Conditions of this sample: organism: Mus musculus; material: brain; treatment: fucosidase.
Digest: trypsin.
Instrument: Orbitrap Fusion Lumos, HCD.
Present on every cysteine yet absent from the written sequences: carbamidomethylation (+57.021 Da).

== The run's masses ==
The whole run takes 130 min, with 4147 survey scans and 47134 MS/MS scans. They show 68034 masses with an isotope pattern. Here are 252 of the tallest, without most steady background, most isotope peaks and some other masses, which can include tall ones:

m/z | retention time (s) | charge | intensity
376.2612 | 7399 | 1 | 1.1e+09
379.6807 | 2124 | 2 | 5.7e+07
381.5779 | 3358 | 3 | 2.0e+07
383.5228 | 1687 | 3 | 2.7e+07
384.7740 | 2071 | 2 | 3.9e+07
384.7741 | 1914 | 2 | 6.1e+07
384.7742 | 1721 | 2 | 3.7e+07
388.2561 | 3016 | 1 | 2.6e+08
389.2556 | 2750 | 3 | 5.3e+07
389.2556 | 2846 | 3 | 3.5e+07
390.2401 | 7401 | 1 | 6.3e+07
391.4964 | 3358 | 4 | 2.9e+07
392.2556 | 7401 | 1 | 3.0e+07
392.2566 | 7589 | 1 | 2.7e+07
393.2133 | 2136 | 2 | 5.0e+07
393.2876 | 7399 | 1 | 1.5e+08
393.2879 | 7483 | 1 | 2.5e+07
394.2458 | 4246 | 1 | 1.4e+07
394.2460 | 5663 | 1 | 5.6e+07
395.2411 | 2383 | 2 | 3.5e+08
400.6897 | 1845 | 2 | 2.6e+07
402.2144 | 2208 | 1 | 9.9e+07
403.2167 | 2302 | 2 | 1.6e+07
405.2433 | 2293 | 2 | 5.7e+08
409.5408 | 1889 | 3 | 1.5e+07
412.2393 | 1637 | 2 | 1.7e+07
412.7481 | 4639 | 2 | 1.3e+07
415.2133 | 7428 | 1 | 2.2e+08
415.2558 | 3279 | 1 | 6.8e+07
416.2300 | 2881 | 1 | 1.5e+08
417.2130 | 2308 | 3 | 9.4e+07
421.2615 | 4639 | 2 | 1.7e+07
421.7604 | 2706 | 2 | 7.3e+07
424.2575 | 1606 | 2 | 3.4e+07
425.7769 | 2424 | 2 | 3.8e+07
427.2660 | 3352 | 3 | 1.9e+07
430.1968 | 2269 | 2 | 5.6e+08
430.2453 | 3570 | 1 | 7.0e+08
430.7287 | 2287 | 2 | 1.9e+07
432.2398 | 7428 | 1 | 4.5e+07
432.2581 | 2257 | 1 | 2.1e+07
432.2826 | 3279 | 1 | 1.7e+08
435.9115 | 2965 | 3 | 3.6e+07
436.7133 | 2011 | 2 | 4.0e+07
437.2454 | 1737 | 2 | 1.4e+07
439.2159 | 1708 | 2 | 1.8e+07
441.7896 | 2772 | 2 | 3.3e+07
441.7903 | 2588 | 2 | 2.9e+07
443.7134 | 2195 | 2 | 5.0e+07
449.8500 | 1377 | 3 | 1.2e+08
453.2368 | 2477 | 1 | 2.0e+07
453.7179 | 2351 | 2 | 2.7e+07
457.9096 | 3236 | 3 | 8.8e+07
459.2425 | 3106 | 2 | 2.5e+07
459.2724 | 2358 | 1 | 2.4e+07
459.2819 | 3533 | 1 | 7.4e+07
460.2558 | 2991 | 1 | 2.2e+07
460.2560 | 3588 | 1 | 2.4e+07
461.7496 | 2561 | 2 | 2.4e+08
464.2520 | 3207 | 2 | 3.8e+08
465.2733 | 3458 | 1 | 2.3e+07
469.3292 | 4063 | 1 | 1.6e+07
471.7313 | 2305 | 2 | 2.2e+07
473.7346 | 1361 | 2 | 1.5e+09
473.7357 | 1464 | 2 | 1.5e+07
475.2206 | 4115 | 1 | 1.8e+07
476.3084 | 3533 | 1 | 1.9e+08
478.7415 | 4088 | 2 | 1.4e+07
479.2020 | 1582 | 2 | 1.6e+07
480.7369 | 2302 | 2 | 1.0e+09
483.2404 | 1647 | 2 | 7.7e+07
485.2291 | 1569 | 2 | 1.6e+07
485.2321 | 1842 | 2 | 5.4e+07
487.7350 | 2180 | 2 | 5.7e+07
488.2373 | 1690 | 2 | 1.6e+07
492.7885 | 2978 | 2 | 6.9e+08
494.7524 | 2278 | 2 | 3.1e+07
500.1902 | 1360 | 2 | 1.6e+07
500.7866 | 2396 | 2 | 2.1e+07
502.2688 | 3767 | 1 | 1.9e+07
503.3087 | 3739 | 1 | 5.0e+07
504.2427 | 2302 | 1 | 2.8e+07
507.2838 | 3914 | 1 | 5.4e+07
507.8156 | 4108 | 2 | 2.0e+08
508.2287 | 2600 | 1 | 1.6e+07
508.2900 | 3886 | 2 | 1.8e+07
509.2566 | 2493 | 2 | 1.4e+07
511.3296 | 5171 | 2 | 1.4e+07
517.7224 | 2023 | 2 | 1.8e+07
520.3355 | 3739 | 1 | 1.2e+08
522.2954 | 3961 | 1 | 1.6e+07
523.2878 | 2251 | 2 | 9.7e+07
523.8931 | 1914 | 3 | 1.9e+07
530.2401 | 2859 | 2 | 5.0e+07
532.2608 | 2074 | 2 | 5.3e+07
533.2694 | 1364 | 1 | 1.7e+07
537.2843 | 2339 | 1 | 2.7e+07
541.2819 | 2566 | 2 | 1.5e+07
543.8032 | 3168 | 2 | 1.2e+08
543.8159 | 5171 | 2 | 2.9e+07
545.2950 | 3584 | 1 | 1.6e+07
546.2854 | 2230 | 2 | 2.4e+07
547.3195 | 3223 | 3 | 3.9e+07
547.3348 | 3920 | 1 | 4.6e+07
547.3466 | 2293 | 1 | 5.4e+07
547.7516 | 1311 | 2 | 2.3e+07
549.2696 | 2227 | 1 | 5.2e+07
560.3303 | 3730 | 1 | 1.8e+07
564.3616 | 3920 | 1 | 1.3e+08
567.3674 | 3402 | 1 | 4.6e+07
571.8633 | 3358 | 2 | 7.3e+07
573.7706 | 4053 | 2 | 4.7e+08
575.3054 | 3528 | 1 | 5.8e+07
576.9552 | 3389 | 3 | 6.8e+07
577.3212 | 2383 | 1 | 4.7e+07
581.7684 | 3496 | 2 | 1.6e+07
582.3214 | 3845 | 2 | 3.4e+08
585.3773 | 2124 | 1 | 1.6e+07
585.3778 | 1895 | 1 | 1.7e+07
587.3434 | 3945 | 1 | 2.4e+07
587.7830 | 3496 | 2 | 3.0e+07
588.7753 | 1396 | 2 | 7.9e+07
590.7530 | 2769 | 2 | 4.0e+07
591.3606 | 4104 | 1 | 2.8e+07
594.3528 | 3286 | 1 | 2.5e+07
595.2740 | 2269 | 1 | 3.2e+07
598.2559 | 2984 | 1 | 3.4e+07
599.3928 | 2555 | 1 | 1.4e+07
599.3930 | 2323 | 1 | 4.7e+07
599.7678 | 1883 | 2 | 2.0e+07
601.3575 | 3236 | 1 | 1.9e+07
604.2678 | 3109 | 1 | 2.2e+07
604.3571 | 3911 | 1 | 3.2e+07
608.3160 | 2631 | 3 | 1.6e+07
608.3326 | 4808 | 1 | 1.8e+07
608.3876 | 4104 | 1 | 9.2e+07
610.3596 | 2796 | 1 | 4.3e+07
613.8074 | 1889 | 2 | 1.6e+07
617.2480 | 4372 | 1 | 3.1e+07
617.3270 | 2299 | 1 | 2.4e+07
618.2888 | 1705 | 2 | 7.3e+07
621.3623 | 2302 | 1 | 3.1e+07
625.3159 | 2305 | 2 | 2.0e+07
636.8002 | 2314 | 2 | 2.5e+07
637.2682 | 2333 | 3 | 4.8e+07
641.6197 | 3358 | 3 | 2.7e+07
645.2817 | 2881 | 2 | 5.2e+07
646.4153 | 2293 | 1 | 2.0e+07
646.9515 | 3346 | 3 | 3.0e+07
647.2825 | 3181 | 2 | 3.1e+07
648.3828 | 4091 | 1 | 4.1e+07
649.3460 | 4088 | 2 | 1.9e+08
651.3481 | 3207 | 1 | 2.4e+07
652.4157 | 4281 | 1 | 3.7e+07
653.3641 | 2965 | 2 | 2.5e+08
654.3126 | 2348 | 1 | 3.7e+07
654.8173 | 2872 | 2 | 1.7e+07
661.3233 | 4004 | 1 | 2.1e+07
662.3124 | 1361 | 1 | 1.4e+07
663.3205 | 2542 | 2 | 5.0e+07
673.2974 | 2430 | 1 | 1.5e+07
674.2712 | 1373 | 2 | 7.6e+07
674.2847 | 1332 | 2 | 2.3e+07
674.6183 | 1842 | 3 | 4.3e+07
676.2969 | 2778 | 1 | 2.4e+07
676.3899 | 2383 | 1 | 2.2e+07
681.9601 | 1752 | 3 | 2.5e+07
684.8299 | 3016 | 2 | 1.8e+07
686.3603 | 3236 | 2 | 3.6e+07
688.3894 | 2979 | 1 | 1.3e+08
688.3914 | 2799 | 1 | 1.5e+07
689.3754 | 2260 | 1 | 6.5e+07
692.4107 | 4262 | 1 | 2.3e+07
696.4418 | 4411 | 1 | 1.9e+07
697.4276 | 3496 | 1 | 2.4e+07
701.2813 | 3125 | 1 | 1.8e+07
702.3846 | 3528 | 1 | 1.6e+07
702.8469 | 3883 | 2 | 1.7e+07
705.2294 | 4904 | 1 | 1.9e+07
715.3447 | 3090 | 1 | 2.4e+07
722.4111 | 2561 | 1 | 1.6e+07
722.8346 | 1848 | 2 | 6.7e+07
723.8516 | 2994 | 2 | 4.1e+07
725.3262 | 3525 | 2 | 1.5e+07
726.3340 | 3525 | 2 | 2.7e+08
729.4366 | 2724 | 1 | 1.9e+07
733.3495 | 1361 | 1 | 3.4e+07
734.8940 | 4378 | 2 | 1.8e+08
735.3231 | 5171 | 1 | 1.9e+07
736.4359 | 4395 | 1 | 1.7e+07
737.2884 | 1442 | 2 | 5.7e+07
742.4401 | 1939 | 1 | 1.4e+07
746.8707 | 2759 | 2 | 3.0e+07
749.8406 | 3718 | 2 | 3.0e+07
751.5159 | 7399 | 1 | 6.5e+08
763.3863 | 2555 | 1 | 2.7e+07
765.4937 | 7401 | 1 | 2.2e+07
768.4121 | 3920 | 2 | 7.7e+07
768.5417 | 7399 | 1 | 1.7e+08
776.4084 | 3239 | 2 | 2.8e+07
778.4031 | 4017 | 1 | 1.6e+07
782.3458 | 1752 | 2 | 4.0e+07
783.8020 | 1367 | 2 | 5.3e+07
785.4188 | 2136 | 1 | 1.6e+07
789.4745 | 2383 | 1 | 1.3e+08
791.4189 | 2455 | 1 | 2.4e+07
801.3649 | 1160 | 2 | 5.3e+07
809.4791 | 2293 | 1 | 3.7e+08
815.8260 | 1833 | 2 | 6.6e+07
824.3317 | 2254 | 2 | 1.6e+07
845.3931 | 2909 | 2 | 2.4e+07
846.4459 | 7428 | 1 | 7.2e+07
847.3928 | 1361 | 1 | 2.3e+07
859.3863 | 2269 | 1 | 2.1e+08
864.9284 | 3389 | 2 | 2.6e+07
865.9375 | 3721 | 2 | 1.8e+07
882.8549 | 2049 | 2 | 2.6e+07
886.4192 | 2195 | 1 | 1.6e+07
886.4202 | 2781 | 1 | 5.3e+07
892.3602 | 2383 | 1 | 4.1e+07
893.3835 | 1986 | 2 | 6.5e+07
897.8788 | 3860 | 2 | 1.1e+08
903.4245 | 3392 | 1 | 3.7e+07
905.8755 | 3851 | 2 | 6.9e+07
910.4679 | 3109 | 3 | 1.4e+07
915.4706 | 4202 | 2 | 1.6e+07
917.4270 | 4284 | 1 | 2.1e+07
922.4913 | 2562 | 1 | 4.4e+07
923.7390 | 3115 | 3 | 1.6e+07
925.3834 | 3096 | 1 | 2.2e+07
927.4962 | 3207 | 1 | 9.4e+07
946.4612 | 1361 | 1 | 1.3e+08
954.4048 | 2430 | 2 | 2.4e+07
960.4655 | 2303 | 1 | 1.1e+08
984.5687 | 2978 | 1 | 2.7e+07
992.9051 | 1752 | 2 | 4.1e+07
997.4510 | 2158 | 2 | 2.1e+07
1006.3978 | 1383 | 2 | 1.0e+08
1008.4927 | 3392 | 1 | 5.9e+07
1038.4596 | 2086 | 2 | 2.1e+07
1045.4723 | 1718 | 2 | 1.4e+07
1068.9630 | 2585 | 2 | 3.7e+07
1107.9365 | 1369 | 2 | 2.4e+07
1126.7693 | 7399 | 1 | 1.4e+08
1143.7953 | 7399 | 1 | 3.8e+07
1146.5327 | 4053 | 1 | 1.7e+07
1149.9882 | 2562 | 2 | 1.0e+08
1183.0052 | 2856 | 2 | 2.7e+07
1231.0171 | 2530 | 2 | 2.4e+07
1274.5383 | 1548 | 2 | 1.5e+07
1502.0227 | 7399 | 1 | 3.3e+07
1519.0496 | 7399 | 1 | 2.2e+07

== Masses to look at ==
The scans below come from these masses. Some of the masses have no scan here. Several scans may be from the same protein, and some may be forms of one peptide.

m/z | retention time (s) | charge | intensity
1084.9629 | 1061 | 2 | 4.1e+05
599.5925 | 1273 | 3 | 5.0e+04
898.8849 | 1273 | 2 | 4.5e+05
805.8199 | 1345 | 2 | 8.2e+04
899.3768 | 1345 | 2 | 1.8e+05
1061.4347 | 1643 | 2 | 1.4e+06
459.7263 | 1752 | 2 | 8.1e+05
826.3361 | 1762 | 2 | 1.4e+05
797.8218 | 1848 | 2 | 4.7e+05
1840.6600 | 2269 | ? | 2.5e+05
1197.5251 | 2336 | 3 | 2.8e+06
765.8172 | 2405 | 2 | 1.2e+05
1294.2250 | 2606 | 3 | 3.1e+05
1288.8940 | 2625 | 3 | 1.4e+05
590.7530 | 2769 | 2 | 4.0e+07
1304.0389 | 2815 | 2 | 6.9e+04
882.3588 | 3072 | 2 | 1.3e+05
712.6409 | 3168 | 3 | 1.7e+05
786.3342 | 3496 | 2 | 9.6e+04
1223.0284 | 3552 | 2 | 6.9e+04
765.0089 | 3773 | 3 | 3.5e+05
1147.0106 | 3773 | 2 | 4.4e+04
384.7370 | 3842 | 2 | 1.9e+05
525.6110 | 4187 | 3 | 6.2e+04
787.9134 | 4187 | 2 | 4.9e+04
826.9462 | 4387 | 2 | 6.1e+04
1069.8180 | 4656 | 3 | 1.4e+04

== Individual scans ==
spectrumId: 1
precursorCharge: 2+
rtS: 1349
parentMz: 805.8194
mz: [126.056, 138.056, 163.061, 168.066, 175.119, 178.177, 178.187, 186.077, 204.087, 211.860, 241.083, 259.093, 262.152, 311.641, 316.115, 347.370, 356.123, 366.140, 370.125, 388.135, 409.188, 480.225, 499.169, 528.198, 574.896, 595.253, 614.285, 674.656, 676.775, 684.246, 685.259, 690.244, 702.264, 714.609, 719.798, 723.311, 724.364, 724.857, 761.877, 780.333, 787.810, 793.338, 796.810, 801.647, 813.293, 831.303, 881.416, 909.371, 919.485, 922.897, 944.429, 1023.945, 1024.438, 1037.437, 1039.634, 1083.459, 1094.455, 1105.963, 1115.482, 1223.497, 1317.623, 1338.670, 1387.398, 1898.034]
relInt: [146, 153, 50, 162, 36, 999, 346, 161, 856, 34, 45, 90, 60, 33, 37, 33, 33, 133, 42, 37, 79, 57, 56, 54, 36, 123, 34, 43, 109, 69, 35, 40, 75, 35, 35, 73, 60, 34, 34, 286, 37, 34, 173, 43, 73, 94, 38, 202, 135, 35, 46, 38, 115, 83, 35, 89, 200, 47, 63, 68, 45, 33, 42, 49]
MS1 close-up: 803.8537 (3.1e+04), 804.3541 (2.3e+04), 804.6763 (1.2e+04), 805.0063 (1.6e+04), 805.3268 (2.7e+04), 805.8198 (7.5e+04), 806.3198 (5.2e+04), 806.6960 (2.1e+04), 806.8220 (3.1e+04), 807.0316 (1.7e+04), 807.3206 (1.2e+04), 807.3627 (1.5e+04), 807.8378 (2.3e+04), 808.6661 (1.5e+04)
Peptide candidates: {"EEEEGQEGQDAM[Oxidation]SR": 0.99}
From: Protein unc-13 homolog A (Unc13a, Q4KUS2)
Matched peaks:
175.119 y1
262.152 y2
409.188 y3
480.225 y4
595.253 y5
723.311 y6
780.333 y7
909.371 y8
1037.437 y9
1094.455 y10
1223.497 y11
676.775 y12(2+)
259.093 b2
388.135 b3
702.264 b6
831.303 b7
241.083 b2-H2O
370.125 b3-H2O
499.169 b4-H2O
684.246 b6-H2O
813.293 b7-H2O
796.810 parent-H2O(2+)
316.115 int(EEG)

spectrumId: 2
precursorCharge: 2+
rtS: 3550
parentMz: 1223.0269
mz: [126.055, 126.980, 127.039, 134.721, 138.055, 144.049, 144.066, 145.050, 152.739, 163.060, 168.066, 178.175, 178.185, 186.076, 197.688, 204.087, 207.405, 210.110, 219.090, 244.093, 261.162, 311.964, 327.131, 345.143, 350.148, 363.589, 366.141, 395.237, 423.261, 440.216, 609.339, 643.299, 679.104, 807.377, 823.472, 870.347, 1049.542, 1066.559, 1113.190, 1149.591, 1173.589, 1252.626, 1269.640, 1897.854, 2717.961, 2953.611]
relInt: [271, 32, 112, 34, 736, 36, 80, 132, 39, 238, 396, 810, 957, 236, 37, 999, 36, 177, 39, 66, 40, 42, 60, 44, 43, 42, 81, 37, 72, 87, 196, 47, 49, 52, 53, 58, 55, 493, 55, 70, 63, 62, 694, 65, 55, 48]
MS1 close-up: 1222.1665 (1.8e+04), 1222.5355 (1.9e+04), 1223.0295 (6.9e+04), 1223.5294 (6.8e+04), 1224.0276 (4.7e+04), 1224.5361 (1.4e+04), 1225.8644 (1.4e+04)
Peptide candidates: {"N[Glycan:HexNAc2Hex6]ETIWYLK": 0.90}
From: V-type proton ATPase subunit e 1 (Atp6v0e1, Q9CQD8)
Matched peaks:
423.261 y3
609.339 y4
823.472 y6
244.093 b2
345.143 b3
807.377 b6
327.131 b3-H2O
440.216 b4-H2O
138.055 HexNAc fragment oxonium
144.066 HexNAc fragment oxonium
168.066 HexNAc-2H2O oxonium
186.076 HexNAc-H2O oxonium
204.087 HexNAc oxonium
366.141 HexHexNAc oxonium
1066.559 Y0
1269.640 Y1
350.148 int(WY)

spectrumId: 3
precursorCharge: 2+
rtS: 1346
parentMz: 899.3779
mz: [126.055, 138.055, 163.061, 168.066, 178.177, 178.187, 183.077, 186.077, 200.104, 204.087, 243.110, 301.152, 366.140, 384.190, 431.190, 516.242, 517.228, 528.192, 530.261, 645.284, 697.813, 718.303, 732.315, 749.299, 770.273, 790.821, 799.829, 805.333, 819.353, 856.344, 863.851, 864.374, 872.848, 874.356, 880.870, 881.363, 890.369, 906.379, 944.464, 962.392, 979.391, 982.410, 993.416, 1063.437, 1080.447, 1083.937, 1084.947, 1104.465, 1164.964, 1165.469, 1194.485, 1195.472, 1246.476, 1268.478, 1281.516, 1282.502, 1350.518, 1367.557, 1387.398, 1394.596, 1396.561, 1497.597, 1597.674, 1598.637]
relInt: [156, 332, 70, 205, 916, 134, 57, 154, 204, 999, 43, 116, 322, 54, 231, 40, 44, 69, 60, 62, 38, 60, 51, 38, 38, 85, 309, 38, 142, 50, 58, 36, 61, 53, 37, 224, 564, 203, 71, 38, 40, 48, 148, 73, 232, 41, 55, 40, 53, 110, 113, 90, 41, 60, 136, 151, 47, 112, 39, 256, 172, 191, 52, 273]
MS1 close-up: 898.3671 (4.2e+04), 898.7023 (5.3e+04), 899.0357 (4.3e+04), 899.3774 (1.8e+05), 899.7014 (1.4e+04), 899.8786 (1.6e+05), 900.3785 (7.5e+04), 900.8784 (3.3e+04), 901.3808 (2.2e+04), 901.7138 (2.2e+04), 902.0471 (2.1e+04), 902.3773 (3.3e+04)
Peptide candidates: {"AQTTNSN[Deamidated]SSSSSDVSTHS": 0.55, "AQTTN[Deamidated]SNSSSSSDVSTHS": 0.45}
The site of the modification is ambiguous.
From: CLIP-associating protein 1 (Clasp1, Q80TV8)
Matched peaks (top candidate):
243.110 y2
431.190 y4
530.261 y5
645.284 y6
732.315 y7
819.353 y8
906.379 y9
993.416 y10
1080.447 y11
1195.472 y12
1282.502 y13
1396.561 y14
1497.597 y15
749.299 y15(2+)
1598.637 y16
799.829 y16(2+)
863.851 y17(2+)
200.104 b2
301.152 b3
516.242 b5
718.303 b7
805.333 b8
979.391 b10
1268.478 b13
1367.557 b14
790.821 y16-H2O(2+)
183.077 b2-NH3
384.190 b4-H2O
874.356 b9-H2O
1350.518 b14-NH3
890.369 parent-H2O(2+)

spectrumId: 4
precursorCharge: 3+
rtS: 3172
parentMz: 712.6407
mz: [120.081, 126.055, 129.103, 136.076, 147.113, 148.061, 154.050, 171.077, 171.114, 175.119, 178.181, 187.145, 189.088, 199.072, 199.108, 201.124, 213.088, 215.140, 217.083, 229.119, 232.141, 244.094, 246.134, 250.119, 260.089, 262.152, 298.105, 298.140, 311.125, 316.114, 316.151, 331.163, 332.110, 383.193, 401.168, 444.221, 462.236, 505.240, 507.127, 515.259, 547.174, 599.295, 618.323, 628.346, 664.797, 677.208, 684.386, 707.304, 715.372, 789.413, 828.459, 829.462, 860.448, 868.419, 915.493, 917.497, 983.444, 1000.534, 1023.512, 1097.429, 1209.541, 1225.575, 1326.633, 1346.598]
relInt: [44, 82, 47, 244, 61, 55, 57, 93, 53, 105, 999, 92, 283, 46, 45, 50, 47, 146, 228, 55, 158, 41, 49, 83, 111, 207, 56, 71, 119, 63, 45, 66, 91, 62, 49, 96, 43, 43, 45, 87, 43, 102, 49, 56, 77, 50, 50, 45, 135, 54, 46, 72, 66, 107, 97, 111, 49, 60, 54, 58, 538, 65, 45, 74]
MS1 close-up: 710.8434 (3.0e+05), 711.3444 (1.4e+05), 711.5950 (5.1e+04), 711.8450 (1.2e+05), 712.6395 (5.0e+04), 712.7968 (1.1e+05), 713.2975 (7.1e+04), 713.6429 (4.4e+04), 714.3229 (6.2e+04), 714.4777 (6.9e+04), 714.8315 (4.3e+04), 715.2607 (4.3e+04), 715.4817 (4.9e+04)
Peptide candidates: {"SEDTDLEHPEDSYLQDSR": 0.99}
From: Calmin (Clmn, Q8C5W0)
Matched peaks:
175.119 y1
262.152 y2
505.240 y4
618.323 y5
868.419 y7
983.444 y8
1209.541 y10
1346.598 y11
217.083 b2
332.110 b3
664.797 y11-H2O(2+)
199.072 b2-H2O
189.088 a2
136.076 immonium Y

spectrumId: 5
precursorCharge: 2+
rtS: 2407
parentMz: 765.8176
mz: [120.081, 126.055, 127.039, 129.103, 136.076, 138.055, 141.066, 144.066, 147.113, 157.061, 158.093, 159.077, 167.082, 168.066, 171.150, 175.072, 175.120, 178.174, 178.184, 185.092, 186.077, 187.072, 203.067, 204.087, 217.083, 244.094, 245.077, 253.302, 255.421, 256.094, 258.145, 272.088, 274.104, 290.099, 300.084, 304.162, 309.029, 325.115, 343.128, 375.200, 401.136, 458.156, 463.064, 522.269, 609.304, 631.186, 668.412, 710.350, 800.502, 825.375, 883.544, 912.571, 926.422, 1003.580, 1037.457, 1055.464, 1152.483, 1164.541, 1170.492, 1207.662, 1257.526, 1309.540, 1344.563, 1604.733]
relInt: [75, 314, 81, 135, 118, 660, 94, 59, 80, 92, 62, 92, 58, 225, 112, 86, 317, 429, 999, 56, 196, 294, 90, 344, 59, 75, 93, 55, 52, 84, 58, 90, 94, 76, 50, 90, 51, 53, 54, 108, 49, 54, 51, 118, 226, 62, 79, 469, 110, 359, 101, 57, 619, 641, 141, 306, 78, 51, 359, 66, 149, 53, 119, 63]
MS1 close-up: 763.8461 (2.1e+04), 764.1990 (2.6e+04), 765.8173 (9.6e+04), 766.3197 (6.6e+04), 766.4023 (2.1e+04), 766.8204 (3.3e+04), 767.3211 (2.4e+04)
Peptide candidates: {"ADSSDETDTSFAER": 0.99}
From: Erythrocyte membrane protein band 4.1 like 1 (Epb41l1, E9PV14)
Matched peaks:
175.120 y1
304.162 y2
375.200 y3
522.269 y4
609.304 y5
710.350 y6
825.375 y7
926.422 y8
1055.464 y9
1170.492 y10
1257.526 y11
1344.563 y12
187.072 b2
274.104 b3
158.093 y1-NH3
1037.457 y9-H2O
1152.483 y10-H2O
256.094 b3-H2O
343.128 b4-H2O
458.156 b5-H2O
159.077 a2
157.061 int(SS-H2O)
175.072 int(SS)
203.067 int(DS)
217.083 int(TD)
245.077 int(DE)
272.088 int(DSS-H2O)
290.099 int(DSS)
120.081 immonium F

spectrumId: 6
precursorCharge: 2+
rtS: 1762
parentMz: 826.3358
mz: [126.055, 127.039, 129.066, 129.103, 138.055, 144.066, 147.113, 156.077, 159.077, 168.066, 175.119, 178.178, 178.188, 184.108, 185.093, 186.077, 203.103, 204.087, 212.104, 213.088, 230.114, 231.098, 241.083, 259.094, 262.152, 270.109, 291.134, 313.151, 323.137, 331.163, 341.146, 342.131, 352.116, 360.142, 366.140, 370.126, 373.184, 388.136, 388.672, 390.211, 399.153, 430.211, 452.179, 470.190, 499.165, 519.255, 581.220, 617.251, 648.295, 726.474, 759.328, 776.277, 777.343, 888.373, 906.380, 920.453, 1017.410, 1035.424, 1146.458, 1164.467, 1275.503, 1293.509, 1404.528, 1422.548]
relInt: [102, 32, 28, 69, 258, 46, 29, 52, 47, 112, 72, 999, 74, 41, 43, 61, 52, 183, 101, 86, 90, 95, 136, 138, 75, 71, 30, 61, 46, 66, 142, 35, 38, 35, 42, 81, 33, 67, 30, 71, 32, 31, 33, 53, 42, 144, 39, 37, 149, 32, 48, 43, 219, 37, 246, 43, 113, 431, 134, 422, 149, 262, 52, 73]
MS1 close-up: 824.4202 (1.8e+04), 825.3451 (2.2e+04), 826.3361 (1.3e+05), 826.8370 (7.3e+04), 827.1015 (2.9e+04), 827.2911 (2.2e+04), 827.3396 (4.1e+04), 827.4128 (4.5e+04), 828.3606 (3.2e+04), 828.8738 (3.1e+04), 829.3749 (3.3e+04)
Peptide candidates: {"AGTEEEEEEEEQSR": 0.99}
From: Proteasome assembly chaperone 1 (Psmg1, Q9JK23)
Matched peaks:
175.119 y1
262.152 y2
390.211 y3
519.255 y4
648.295 y5
777.343 y6
906.380 y7
1035.424 y8
1164.467 y9
1293.509 y10
1422.548 y11
129.066 b2
230.114 b3
373.184 y3-NH3
759.328 y6-H2O
888.373 y7-H2O
1017.410 y8-H2O
1146.458 y9-H2O
1275.503 y10-H2O
212.104 b3-H2O
341.146 b4-H2O
470.190 b5-H2O
159.077 int(GT)
203.103 int(TE-CO)
213.088 int(TE-H2O)
231.098 int(TE)
241.083 int(EE-H2O)
259.094 int(EE)
342.131 int(TEE-H2O)
360.142 int(TEE)
370.126 int(EEE-H2O)
388.136 int(EEE)

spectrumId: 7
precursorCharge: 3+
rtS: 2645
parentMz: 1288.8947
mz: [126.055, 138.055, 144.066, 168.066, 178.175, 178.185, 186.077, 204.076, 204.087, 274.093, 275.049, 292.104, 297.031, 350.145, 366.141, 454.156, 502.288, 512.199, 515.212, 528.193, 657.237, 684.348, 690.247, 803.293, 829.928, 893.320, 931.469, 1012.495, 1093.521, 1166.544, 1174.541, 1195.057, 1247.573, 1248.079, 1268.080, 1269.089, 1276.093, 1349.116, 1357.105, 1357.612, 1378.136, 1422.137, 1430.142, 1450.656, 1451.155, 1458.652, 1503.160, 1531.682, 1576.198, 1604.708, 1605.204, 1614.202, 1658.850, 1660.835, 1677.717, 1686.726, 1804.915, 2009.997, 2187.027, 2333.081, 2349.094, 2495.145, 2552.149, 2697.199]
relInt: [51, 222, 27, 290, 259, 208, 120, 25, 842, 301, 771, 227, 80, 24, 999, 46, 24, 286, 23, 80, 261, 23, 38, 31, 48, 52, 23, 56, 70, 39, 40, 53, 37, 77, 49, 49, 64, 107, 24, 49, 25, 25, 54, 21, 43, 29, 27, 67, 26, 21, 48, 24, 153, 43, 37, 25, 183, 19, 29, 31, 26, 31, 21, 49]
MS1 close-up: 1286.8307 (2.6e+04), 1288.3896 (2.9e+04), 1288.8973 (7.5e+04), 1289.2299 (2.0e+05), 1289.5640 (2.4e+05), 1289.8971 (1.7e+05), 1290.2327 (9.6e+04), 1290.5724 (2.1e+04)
Peptide candidates: no reliable match

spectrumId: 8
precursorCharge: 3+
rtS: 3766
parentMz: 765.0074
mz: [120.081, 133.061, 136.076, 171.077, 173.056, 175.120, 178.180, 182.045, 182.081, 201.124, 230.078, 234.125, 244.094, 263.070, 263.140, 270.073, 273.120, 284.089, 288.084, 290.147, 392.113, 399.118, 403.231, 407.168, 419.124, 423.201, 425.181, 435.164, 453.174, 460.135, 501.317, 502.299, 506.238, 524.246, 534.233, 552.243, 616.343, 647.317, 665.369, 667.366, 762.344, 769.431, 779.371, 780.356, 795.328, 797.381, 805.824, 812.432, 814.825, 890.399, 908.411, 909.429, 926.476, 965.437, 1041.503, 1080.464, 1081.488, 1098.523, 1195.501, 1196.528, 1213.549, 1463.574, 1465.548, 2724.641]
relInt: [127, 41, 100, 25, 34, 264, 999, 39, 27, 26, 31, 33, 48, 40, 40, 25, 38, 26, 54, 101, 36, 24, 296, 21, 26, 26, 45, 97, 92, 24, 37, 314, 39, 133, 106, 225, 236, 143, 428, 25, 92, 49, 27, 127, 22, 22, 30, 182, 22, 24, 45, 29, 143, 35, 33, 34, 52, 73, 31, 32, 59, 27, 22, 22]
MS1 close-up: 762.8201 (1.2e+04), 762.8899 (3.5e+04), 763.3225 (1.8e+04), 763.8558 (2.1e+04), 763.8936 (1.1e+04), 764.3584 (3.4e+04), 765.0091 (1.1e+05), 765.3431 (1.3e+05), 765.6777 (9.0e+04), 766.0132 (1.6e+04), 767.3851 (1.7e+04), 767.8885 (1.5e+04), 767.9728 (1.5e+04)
Peptide candidates: {"EGEHVIDQGDDGDNFYVIDR": 0.99}
From: cAMP-dependent protein kinase type II-beta regulatory subunit (Prkar2b, P31324)
Matched peaks:
175.120 y1
290.147 y2
403.231 y3
502.299 y4
665.369 y5
812.432 y6
926.476 y7
1041.503 y8
1098.523 y9
1213.549 y10
453.174 b4
552.243 b5
780.356 b7
908.411 b8
965.437 b9
1080.464 b10
814.825 b15(2+)
273.120 y2-NH3
1196.528 y10-NH3
435.164 b4-H2O
534.233 b5-H2O
647.317 b6-H2O
762.344 b7-H2O
890.399 b8-H2O
1463.574 b14-H2O
805.824 b15-H2O(2+)
425.181 a4
524.246 a5
173.056 int(GD)
230.078 int(DN)
244.094 int(DQ)
263.140 int(YV)
288.084 int(GDD)
423.201 int(GEHV)
120.081 immonium F
136.076 immonium Y

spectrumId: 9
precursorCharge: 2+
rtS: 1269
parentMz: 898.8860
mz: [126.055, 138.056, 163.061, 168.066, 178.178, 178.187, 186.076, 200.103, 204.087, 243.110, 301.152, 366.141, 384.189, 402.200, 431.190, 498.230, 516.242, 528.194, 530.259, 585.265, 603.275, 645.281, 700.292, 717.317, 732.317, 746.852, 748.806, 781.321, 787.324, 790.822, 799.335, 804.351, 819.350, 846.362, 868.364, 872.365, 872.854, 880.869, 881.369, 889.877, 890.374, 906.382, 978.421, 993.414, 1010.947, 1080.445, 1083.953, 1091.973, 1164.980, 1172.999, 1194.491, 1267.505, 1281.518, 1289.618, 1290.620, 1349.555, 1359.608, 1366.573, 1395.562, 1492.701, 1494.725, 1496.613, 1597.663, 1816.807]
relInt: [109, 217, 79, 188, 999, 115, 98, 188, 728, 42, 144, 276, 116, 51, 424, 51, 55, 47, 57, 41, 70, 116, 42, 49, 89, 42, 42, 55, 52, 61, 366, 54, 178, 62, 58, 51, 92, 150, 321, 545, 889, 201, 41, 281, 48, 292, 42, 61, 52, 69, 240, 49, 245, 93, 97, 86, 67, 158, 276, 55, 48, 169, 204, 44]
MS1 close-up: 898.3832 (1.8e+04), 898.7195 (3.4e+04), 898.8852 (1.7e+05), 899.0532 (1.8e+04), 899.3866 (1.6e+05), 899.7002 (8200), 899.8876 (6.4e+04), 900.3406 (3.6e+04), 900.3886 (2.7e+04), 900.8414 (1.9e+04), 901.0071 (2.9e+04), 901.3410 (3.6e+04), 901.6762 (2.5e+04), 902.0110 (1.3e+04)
Peptide candidates: {"AQTTNSNSSSSSDVSTHS": 0.99}
From: CLIP-associating protein 1 (Clasp1, Q80TV8)
Matched peaks:
243.110 y2
431.190 y4
530.259 y5
645.281 y6
732.317 y7
819.350 y8
906.382 y9
993.414 y10
1080.445 y11
1194.491 y12
1281.518 y13
1395.562 y14
1496.613 y15
748.806 y15(2+)
1597.663 y16
799.335 y16(2+)
200.103 b2
301.152 b3
402.200 b4
516.242 b5
603.275 b6
717.317 b7
804.351 b8
978.421 b10
1267.505 b13
1366.573 b14
846.362 b17(2+)
790.822 y16-NH3(2+)
384.189 b4-H2O
498.230 b5-H2O
585.265 b6-H2O
700.292 b7-NH3
787.324 b8-NH3
1349.555 b14-NH3
889.877 parent-H2O(2+)
890.374 parent-NH3(2+)

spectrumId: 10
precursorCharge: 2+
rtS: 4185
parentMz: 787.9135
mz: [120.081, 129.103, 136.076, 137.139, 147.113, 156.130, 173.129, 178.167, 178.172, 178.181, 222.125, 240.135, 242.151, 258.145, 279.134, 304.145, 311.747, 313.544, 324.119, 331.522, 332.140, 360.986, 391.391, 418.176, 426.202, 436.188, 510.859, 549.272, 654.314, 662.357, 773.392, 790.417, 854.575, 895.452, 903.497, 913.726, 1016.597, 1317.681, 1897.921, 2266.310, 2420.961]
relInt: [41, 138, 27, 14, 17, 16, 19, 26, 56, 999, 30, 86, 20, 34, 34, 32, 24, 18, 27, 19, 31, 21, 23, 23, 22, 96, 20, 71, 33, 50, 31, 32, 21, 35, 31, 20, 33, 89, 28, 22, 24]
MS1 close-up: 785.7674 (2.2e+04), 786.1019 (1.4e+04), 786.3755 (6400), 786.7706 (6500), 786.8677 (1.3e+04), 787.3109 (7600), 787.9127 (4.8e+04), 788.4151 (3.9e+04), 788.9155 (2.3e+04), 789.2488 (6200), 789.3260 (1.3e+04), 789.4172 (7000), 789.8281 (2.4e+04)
Peptide candidates: {"EKGEDLIQILCEK": 0.99}
From: Hematopoietic progenitor cell antigen CD34 (Cd34, Q64314)
Matched peaks:
147.113 y1
436.188 y3
549.272 y4
662.357 y5
790.417 y6
903.497 y7
1016.597 y8
1317.681 y11
258.145 b2
129.103 y1-H2O
418.176 y3-H2O
773.392 y6-NH3
240.135 b2-H2O
426.202 b4-H2O
654.314 b6-H2O
895.452 b8-H2O

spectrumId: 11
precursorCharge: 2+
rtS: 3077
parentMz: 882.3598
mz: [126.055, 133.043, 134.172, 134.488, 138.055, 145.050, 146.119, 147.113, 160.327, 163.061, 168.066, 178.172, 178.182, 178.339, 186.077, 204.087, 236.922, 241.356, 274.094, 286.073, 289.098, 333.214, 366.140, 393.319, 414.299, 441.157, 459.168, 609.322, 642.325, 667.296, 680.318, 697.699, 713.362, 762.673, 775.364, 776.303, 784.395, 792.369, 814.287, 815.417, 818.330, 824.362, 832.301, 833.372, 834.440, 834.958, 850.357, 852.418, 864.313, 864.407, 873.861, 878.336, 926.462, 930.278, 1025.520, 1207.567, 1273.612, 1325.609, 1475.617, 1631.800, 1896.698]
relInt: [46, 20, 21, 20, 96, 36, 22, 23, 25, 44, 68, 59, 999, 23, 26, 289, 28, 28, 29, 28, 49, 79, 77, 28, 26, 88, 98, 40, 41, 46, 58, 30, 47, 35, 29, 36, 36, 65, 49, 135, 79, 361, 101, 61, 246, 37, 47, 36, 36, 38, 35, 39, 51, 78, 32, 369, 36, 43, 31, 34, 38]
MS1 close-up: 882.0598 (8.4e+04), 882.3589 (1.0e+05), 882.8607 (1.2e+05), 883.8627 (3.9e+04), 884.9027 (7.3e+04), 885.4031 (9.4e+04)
Peptide candidates: {"GACST[Phospho]PEM[Oxidation]PQFESVK": 0.60, "GACS[Phospho]TPEM[Oxidation]PQFESVK": 0.40}
The site of the modification is ambiguous.
From: Erythrocyte membrane protein band 4.1 like 1 (Epb41l1, E9PV14)
Matched peaks (top candidate):
147.113 y1
333.214 y3
609.322 y5
834.440 y7
1207.567 y10
1475.617 y12
818.330 y13(2+)
289.098 b3
930.278 b8
459.168 b5-H3PO4
832.301 b8-H3PO4
833.372 parent-H3PO4(2+)
850.357 parent-CH4SO(2+)
133.043 immonium C(cam)

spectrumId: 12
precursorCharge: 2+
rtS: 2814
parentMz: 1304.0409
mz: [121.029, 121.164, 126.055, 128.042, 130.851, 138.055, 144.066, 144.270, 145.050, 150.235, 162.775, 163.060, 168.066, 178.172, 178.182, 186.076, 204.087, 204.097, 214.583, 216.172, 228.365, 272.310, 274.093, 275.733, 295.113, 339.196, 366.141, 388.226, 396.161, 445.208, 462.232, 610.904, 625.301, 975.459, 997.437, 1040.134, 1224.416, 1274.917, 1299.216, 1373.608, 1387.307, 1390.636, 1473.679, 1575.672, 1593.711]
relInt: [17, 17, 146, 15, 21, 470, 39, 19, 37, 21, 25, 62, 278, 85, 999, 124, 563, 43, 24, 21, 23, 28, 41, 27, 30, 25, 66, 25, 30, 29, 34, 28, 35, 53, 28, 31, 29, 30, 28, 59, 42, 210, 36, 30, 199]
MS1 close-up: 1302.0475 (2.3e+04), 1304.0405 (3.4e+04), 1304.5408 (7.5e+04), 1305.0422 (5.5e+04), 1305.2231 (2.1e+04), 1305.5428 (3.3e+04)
Peptide candidates: {"MYTLEQYNNSK with an N-glycan of about 1216 Da, composition not settled": 0.90}
From: Protein ELFN1 (Elfn1, Q8C8T7)
Matched peaks:
462.232 y4
625.301 y5
295.113 b2
396.161 b3
445.208 y4-NH3
138.055 HexNAc fragment oxonium
144.066 HexNAc fragment oxonium
168.066 HexNAc-2H2O oxonium
186.076 HexNAc-H2O oxonium
204.087 HexNAc oxonium
366.141 HexHexNAc oxonium
1390.636 Y0
1593.711 Y1

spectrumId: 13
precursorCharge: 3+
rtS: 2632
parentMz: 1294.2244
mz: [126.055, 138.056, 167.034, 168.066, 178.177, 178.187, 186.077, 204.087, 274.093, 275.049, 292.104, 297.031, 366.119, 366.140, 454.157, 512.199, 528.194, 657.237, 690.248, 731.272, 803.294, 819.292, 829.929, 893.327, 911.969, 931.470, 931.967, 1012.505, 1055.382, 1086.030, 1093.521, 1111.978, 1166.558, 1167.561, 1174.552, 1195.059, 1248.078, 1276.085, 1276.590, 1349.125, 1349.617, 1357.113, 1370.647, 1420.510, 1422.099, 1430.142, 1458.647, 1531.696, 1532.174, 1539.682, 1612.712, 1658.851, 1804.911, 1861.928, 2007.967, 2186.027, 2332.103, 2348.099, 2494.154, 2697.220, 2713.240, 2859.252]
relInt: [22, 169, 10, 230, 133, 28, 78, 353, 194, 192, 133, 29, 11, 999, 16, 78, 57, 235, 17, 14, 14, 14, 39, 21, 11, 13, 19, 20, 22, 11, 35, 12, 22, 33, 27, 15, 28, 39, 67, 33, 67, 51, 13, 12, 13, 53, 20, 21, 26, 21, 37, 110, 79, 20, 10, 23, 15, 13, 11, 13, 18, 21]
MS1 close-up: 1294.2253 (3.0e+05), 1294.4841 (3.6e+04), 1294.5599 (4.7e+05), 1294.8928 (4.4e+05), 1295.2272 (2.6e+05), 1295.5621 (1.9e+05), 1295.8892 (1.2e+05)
Peptide candidates: no peptide assigned

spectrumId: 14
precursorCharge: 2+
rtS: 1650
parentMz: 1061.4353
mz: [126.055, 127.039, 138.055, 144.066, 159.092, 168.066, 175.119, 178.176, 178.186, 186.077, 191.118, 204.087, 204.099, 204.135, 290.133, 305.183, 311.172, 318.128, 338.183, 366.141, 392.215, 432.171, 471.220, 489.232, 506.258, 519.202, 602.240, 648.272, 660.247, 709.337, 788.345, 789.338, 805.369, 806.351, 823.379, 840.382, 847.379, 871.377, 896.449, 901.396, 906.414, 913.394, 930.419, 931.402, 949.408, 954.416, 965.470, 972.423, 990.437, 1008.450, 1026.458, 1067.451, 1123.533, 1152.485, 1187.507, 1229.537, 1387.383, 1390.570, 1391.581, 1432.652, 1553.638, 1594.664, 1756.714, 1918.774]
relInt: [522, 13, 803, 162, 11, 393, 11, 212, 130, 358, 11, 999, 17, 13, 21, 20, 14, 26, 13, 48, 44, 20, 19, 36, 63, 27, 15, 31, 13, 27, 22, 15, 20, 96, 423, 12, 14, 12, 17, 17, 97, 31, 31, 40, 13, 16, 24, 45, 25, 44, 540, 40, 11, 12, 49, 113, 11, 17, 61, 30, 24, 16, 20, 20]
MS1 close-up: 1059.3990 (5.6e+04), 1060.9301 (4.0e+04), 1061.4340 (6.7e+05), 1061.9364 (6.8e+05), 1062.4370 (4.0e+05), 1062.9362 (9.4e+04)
Peptide candidates: {"TSEN[Glycan:HexNAc4Hex3]SSAK": 0.90}
From: Testis-specific gene 13 protein (TSGA13, Q96PP4, Homo sapiens)
Matched peaks:
305.183 y3
392.215 y4
506.258 y5
318.128 b3
432.171 b4
519.202 b5
489.232 y5-NH3
660.247 b7-NH3
290.133 a3
138.055 HexNAc fragment oxonium
144.066 HexNAc fragment oxonium
168.066 HexNAc-2H2O oxonium
186.077 HexNAc-H2O oxonium
204.087 HexNAc oxonium
366.141 HexHexNAc oxonium
823.379 Y0
1026.458 Y1
1229.537 Y2
1391.581 Y3
1553.638 Y4

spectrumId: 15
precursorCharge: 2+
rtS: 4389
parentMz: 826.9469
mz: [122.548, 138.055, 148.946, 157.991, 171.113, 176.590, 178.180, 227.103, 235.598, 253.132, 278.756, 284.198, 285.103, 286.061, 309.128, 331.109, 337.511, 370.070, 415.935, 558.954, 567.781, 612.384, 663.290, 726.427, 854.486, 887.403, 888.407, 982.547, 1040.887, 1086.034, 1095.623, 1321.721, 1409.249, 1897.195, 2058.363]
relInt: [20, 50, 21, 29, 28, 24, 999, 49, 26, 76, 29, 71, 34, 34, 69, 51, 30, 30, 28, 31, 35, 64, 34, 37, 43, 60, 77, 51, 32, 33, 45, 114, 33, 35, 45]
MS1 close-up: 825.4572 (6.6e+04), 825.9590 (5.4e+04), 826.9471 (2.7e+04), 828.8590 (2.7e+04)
Peptide candidates: {"MSLPELQQNPLVQR": 0.90}
From: Calcineurin subunit B type 1 (Ppp3r1, Q63810)
Matched peaks:
612.384 y5
726.427 y6
854.486 y7
982.547 y8
1095.623 y9
1321.721 y11

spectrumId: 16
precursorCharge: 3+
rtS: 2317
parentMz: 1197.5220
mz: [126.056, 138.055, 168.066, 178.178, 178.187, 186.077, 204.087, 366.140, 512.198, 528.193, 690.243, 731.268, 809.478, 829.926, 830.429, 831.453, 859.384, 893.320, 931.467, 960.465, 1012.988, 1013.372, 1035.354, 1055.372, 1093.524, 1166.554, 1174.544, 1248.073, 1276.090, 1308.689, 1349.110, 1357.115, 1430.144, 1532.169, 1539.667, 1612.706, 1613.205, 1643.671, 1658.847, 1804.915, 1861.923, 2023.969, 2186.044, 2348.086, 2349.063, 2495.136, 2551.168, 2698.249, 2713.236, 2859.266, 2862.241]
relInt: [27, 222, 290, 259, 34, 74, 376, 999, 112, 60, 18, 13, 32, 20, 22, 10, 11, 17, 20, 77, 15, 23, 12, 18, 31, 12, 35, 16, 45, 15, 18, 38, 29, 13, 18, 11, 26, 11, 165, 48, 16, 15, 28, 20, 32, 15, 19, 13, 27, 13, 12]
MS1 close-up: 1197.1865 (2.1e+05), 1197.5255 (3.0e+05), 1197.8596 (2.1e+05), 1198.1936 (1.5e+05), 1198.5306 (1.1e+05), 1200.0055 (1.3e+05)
Peptide candidates: no peptide assigned

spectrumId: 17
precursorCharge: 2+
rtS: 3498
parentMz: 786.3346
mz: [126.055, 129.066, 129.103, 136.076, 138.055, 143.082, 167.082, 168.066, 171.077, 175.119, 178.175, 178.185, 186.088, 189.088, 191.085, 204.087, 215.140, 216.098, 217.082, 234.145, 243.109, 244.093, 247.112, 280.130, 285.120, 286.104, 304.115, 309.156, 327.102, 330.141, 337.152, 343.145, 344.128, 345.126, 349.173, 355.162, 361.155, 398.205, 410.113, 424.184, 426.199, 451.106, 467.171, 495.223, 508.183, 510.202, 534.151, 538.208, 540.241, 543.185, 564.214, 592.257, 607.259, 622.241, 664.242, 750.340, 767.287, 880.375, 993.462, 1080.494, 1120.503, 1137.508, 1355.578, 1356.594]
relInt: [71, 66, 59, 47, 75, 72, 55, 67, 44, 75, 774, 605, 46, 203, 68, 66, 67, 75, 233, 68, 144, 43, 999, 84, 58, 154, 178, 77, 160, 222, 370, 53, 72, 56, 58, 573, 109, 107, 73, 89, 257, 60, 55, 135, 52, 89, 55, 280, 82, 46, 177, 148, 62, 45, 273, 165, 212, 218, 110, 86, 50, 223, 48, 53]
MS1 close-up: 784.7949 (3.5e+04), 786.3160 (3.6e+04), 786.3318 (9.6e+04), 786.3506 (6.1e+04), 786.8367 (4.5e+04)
Peptide candidates: {"SESMGSLLCEEDSK": 0.99}
From: Sorbin and SH3 domain-containing protein 2 (Sorbs2, Q3UTJ2)
Matched peaks:
234.145 y2
349.173 y3
607.259 y5
767.287 y6
880.375 y7
993.462 y8
1080.494 y9
1137.508 y10
1355.578 y12
217.082 b2
304.115 b3
129.103 y1-H2O
286.104 b3-H2O
189.088 a2
534.151 int(CEED)

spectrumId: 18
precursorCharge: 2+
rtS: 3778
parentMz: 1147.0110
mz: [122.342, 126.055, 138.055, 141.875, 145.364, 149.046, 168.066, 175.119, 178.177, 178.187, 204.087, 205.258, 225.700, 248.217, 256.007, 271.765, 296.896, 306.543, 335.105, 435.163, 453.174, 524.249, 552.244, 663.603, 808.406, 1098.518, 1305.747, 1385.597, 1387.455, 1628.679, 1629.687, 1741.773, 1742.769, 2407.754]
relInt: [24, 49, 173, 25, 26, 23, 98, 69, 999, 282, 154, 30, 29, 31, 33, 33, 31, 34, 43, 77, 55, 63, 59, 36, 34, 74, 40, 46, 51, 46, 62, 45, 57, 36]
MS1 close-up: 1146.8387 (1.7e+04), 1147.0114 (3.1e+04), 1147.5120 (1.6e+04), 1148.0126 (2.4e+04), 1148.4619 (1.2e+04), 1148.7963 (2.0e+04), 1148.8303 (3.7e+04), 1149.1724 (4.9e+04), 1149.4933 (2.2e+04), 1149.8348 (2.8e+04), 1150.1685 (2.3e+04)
Same neutral mass as scan 8, at another charge and at about the same time. Recurring here: scan 8's b4, b5, y1 and y9.
Peptide candidates: {"EGEHVIDQGDDGDNFYVIDR": 0.90}
From: cAMP-dependent protein kinase type II-beta regulatory subunit (Prkar2b, P31324)
Matched peaks:
175.119 y1
1098.518 y9
1385.597 y12
1628.679 y14
1741.773 y15
453.174 b4
552.244 b5
435.163 b4-H2O
524.249 a5
1629.687 y14 M+1
1742.769 y15 M+1

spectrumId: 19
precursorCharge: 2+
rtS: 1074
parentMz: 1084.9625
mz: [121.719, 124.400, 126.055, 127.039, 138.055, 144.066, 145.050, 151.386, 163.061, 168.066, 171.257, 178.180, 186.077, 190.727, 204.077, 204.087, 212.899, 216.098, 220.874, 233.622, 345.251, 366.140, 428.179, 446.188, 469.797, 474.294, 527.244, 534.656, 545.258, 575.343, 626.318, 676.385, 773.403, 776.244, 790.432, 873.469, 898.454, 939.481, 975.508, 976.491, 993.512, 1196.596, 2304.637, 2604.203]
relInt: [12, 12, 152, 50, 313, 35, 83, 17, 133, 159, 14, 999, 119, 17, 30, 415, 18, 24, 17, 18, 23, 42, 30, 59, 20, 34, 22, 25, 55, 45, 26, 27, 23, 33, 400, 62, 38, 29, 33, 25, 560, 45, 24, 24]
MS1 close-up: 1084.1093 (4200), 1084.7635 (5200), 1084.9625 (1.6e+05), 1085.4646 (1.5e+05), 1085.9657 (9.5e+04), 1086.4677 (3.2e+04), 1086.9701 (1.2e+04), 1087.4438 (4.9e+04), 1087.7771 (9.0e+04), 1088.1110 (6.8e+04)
Peptide candidates: {"N[Glycan:HexNAc2Hex6]TTEVVK": 0.90}
From: Gamma-aminobutyric acid receptor subunit gamma-2 (Gabrg2, P22723)
Matched peaks:
345.251 y3
474.294 y4
575.343 y5
676.385 y6
216.098 b2
446.188 b4
545.258 b5
428.179 b4-H2O
527.244 b5-H2O
626.318 b6-H2O
138.055 HexNAc fragment oxonium
144.066 HexNAc fragment oxonium
168.066 HexNAc-2H2O oxonium
186.077 HexNAc-H2O oxonium
204.087 HexNAc oxonium
366.140 HexHexNAc oxonium
790.432 Y0
993.512 Y1
1196.596 Y2

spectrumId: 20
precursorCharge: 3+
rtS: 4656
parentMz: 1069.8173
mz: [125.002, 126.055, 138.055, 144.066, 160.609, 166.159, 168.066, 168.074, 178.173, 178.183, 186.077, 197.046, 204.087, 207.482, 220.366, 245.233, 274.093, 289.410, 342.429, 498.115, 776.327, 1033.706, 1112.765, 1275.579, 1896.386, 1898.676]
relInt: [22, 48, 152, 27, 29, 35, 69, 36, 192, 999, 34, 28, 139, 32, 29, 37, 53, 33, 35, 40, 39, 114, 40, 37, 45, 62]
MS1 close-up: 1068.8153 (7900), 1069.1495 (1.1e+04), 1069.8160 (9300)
Peptide candidates: unassigned

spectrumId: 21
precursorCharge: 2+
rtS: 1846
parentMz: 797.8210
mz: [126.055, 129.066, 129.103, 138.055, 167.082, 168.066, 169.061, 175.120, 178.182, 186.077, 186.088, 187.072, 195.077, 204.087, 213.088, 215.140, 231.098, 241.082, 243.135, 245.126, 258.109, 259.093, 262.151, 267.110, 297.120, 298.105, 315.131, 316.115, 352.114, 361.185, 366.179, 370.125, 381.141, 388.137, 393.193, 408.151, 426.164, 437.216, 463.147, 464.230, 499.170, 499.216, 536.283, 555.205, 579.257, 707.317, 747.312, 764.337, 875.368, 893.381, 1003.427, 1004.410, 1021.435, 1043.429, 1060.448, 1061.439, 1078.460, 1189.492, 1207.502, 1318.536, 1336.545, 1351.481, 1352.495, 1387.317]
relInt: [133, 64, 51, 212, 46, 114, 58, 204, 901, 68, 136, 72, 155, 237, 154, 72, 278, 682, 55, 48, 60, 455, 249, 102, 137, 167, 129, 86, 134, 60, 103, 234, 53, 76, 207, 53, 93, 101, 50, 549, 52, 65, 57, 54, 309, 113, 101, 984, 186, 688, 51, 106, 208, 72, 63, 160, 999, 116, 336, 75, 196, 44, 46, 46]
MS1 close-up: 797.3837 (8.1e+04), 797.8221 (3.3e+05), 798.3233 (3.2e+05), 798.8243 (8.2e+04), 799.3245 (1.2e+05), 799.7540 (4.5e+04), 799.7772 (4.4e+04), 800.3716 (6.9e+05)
Against scan 1, this peptide measures about 16.00 Da lighter. Shared peaks include scan 1's b2, b3, y1 and y2. Moved by the same mass: that scan's y3 to 393.193, y4 to 464.230, y5 to 579.257, y6 to 707.317, y7 to 764.337.
Peptide candidates: {"EEEEGQEGQDAMSR": 0.99}
From: Protein unc-13 homolog A (Unc13a, Q4KUS2)
Matched peaks:
175.120 y1
262.151 y2
393.193 y3
464.230 y4
579.257 y5
707.317 y6
764.337 y7
893.381 y8
1021.435 y9
1078.460 y10
1207.502 y11
1336.545 y12
259.093 b2
388.137 b3
245.126 y2-NH3
747.312 y7-NH3
875.368 y8-H2O
1003.427 y9-H2O
1004.410 y9-NH3
1060.448 y10-H2O
1061.439 y10-NH3
1189.492 y11-H2O
1318.536 y12-H2O
241.082 b2-H2O
370.125 b3-H2O
499.170 b4-H2O
231.098 a2
169.061 int(EG-H2O)
186.088 int(GQ)
187.072 int(EG)
258.109 int(QE)
297.120 int(EGQ-H2O)
298.105 int(EEG-H2O)
315.131 int(EGQ)
316.115 int(EEG)

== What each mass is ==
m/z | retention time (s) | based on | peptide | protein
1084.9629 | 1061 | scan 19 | N[Glycan:HexNAc2Hex6]TTEVVK | Gabrg2
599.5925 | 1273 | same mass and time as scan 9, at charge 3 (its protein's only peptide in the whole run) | AQTTNSNSSSSSDVSTHS | Clasp1 (rests on one peptide)
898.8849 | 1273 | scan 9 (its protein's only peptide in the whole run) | AQTTNSNSSSSSDVSTHS | Clasp1 (rests on one peptide)
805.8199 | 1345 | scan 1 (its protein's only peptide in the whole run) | EEEEGQEGQDAM[Oxidation]SR | Unc13a (rests on one peptide)
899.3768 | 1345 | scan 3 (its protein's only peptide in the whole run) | AQTTNSN[Deamidated]SSSSSDVSTHS (site uncertain) | Clasp1 (rests on one peptide)
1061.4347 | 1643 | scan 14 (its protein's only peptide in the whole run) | TSEN[Glycan:HexNAc4Hex3]SSAK | TSGA13 (rests on one peptide)
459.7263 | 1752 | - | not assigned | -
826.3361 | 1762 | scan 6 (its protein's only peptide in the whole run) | AGTEEEEEEEEQSR | Psmg1 (rests on one peptide)
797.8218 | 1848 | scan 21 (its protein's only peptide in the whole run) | EEEEGQEGQDAMSR | Unc13a (rests on one peptide)
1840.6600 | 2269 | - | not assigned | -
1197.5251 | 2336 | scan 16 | not assigned | -
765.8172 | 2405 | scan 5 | ADSSDETDTSFAER | Epb41l1
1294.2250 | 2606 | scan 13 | not assigned | -
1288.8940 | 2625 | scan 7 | not assigned | -
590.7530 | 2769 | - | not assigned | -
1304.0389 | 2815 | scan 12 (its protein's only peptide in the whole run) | MYTLEQYNNSK plus an N-glycan near 1216 Da; its composition is open | Elfn1 (rests on one peptide)
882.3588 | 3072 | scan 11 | GACST[Phospho]PEM[Oxidation]PQFESVK (site uncertain) | Epb41l1
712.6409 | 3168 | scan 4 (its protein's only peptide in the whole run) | SEDTDLEHPEDSYLQDSR | Clmn (rests on one peptide)
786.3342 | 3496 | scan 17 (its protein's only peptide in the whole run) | SESMGSLLCEEDSK | Sorbs2 (rests on one peptide)
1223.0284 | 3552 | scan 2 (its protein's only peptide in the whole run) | N[Glycan:HexNAc2Hex6]ETIWYLK | Atp6v0e1 (rests on one peptide)
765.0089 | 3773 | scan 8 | EGEHVIDQGDDGDNFYVIDR | Prkar2b
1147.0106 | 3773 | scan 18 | EGEHVIDQGDDGDNFYVIDR | Prkar2b
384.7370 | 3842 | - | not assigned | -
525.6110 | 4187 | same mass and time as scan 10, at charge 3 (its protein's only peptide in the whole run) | EKGEDLIQILCEK | Cd34 (rests on one peptide)
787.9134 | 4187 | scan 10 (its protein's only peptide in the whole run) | EKGEDLIQILCEK | Cd34 (rests on one peptide)
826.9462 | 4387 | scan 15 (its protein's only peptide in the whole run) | MSLPELQQNPLVQR | Ppp3r1 (rests on one peptide)
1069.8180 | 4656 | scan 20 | not assigned | -

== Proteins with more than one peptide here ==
- Scans 5 and 11: 2 peptides of Erythrocyte membrane protein band 4.1 like 1 (Epb41l1, E9PV14). These scans cover residues 735-748 and 1358-1372 of its 1556 residues.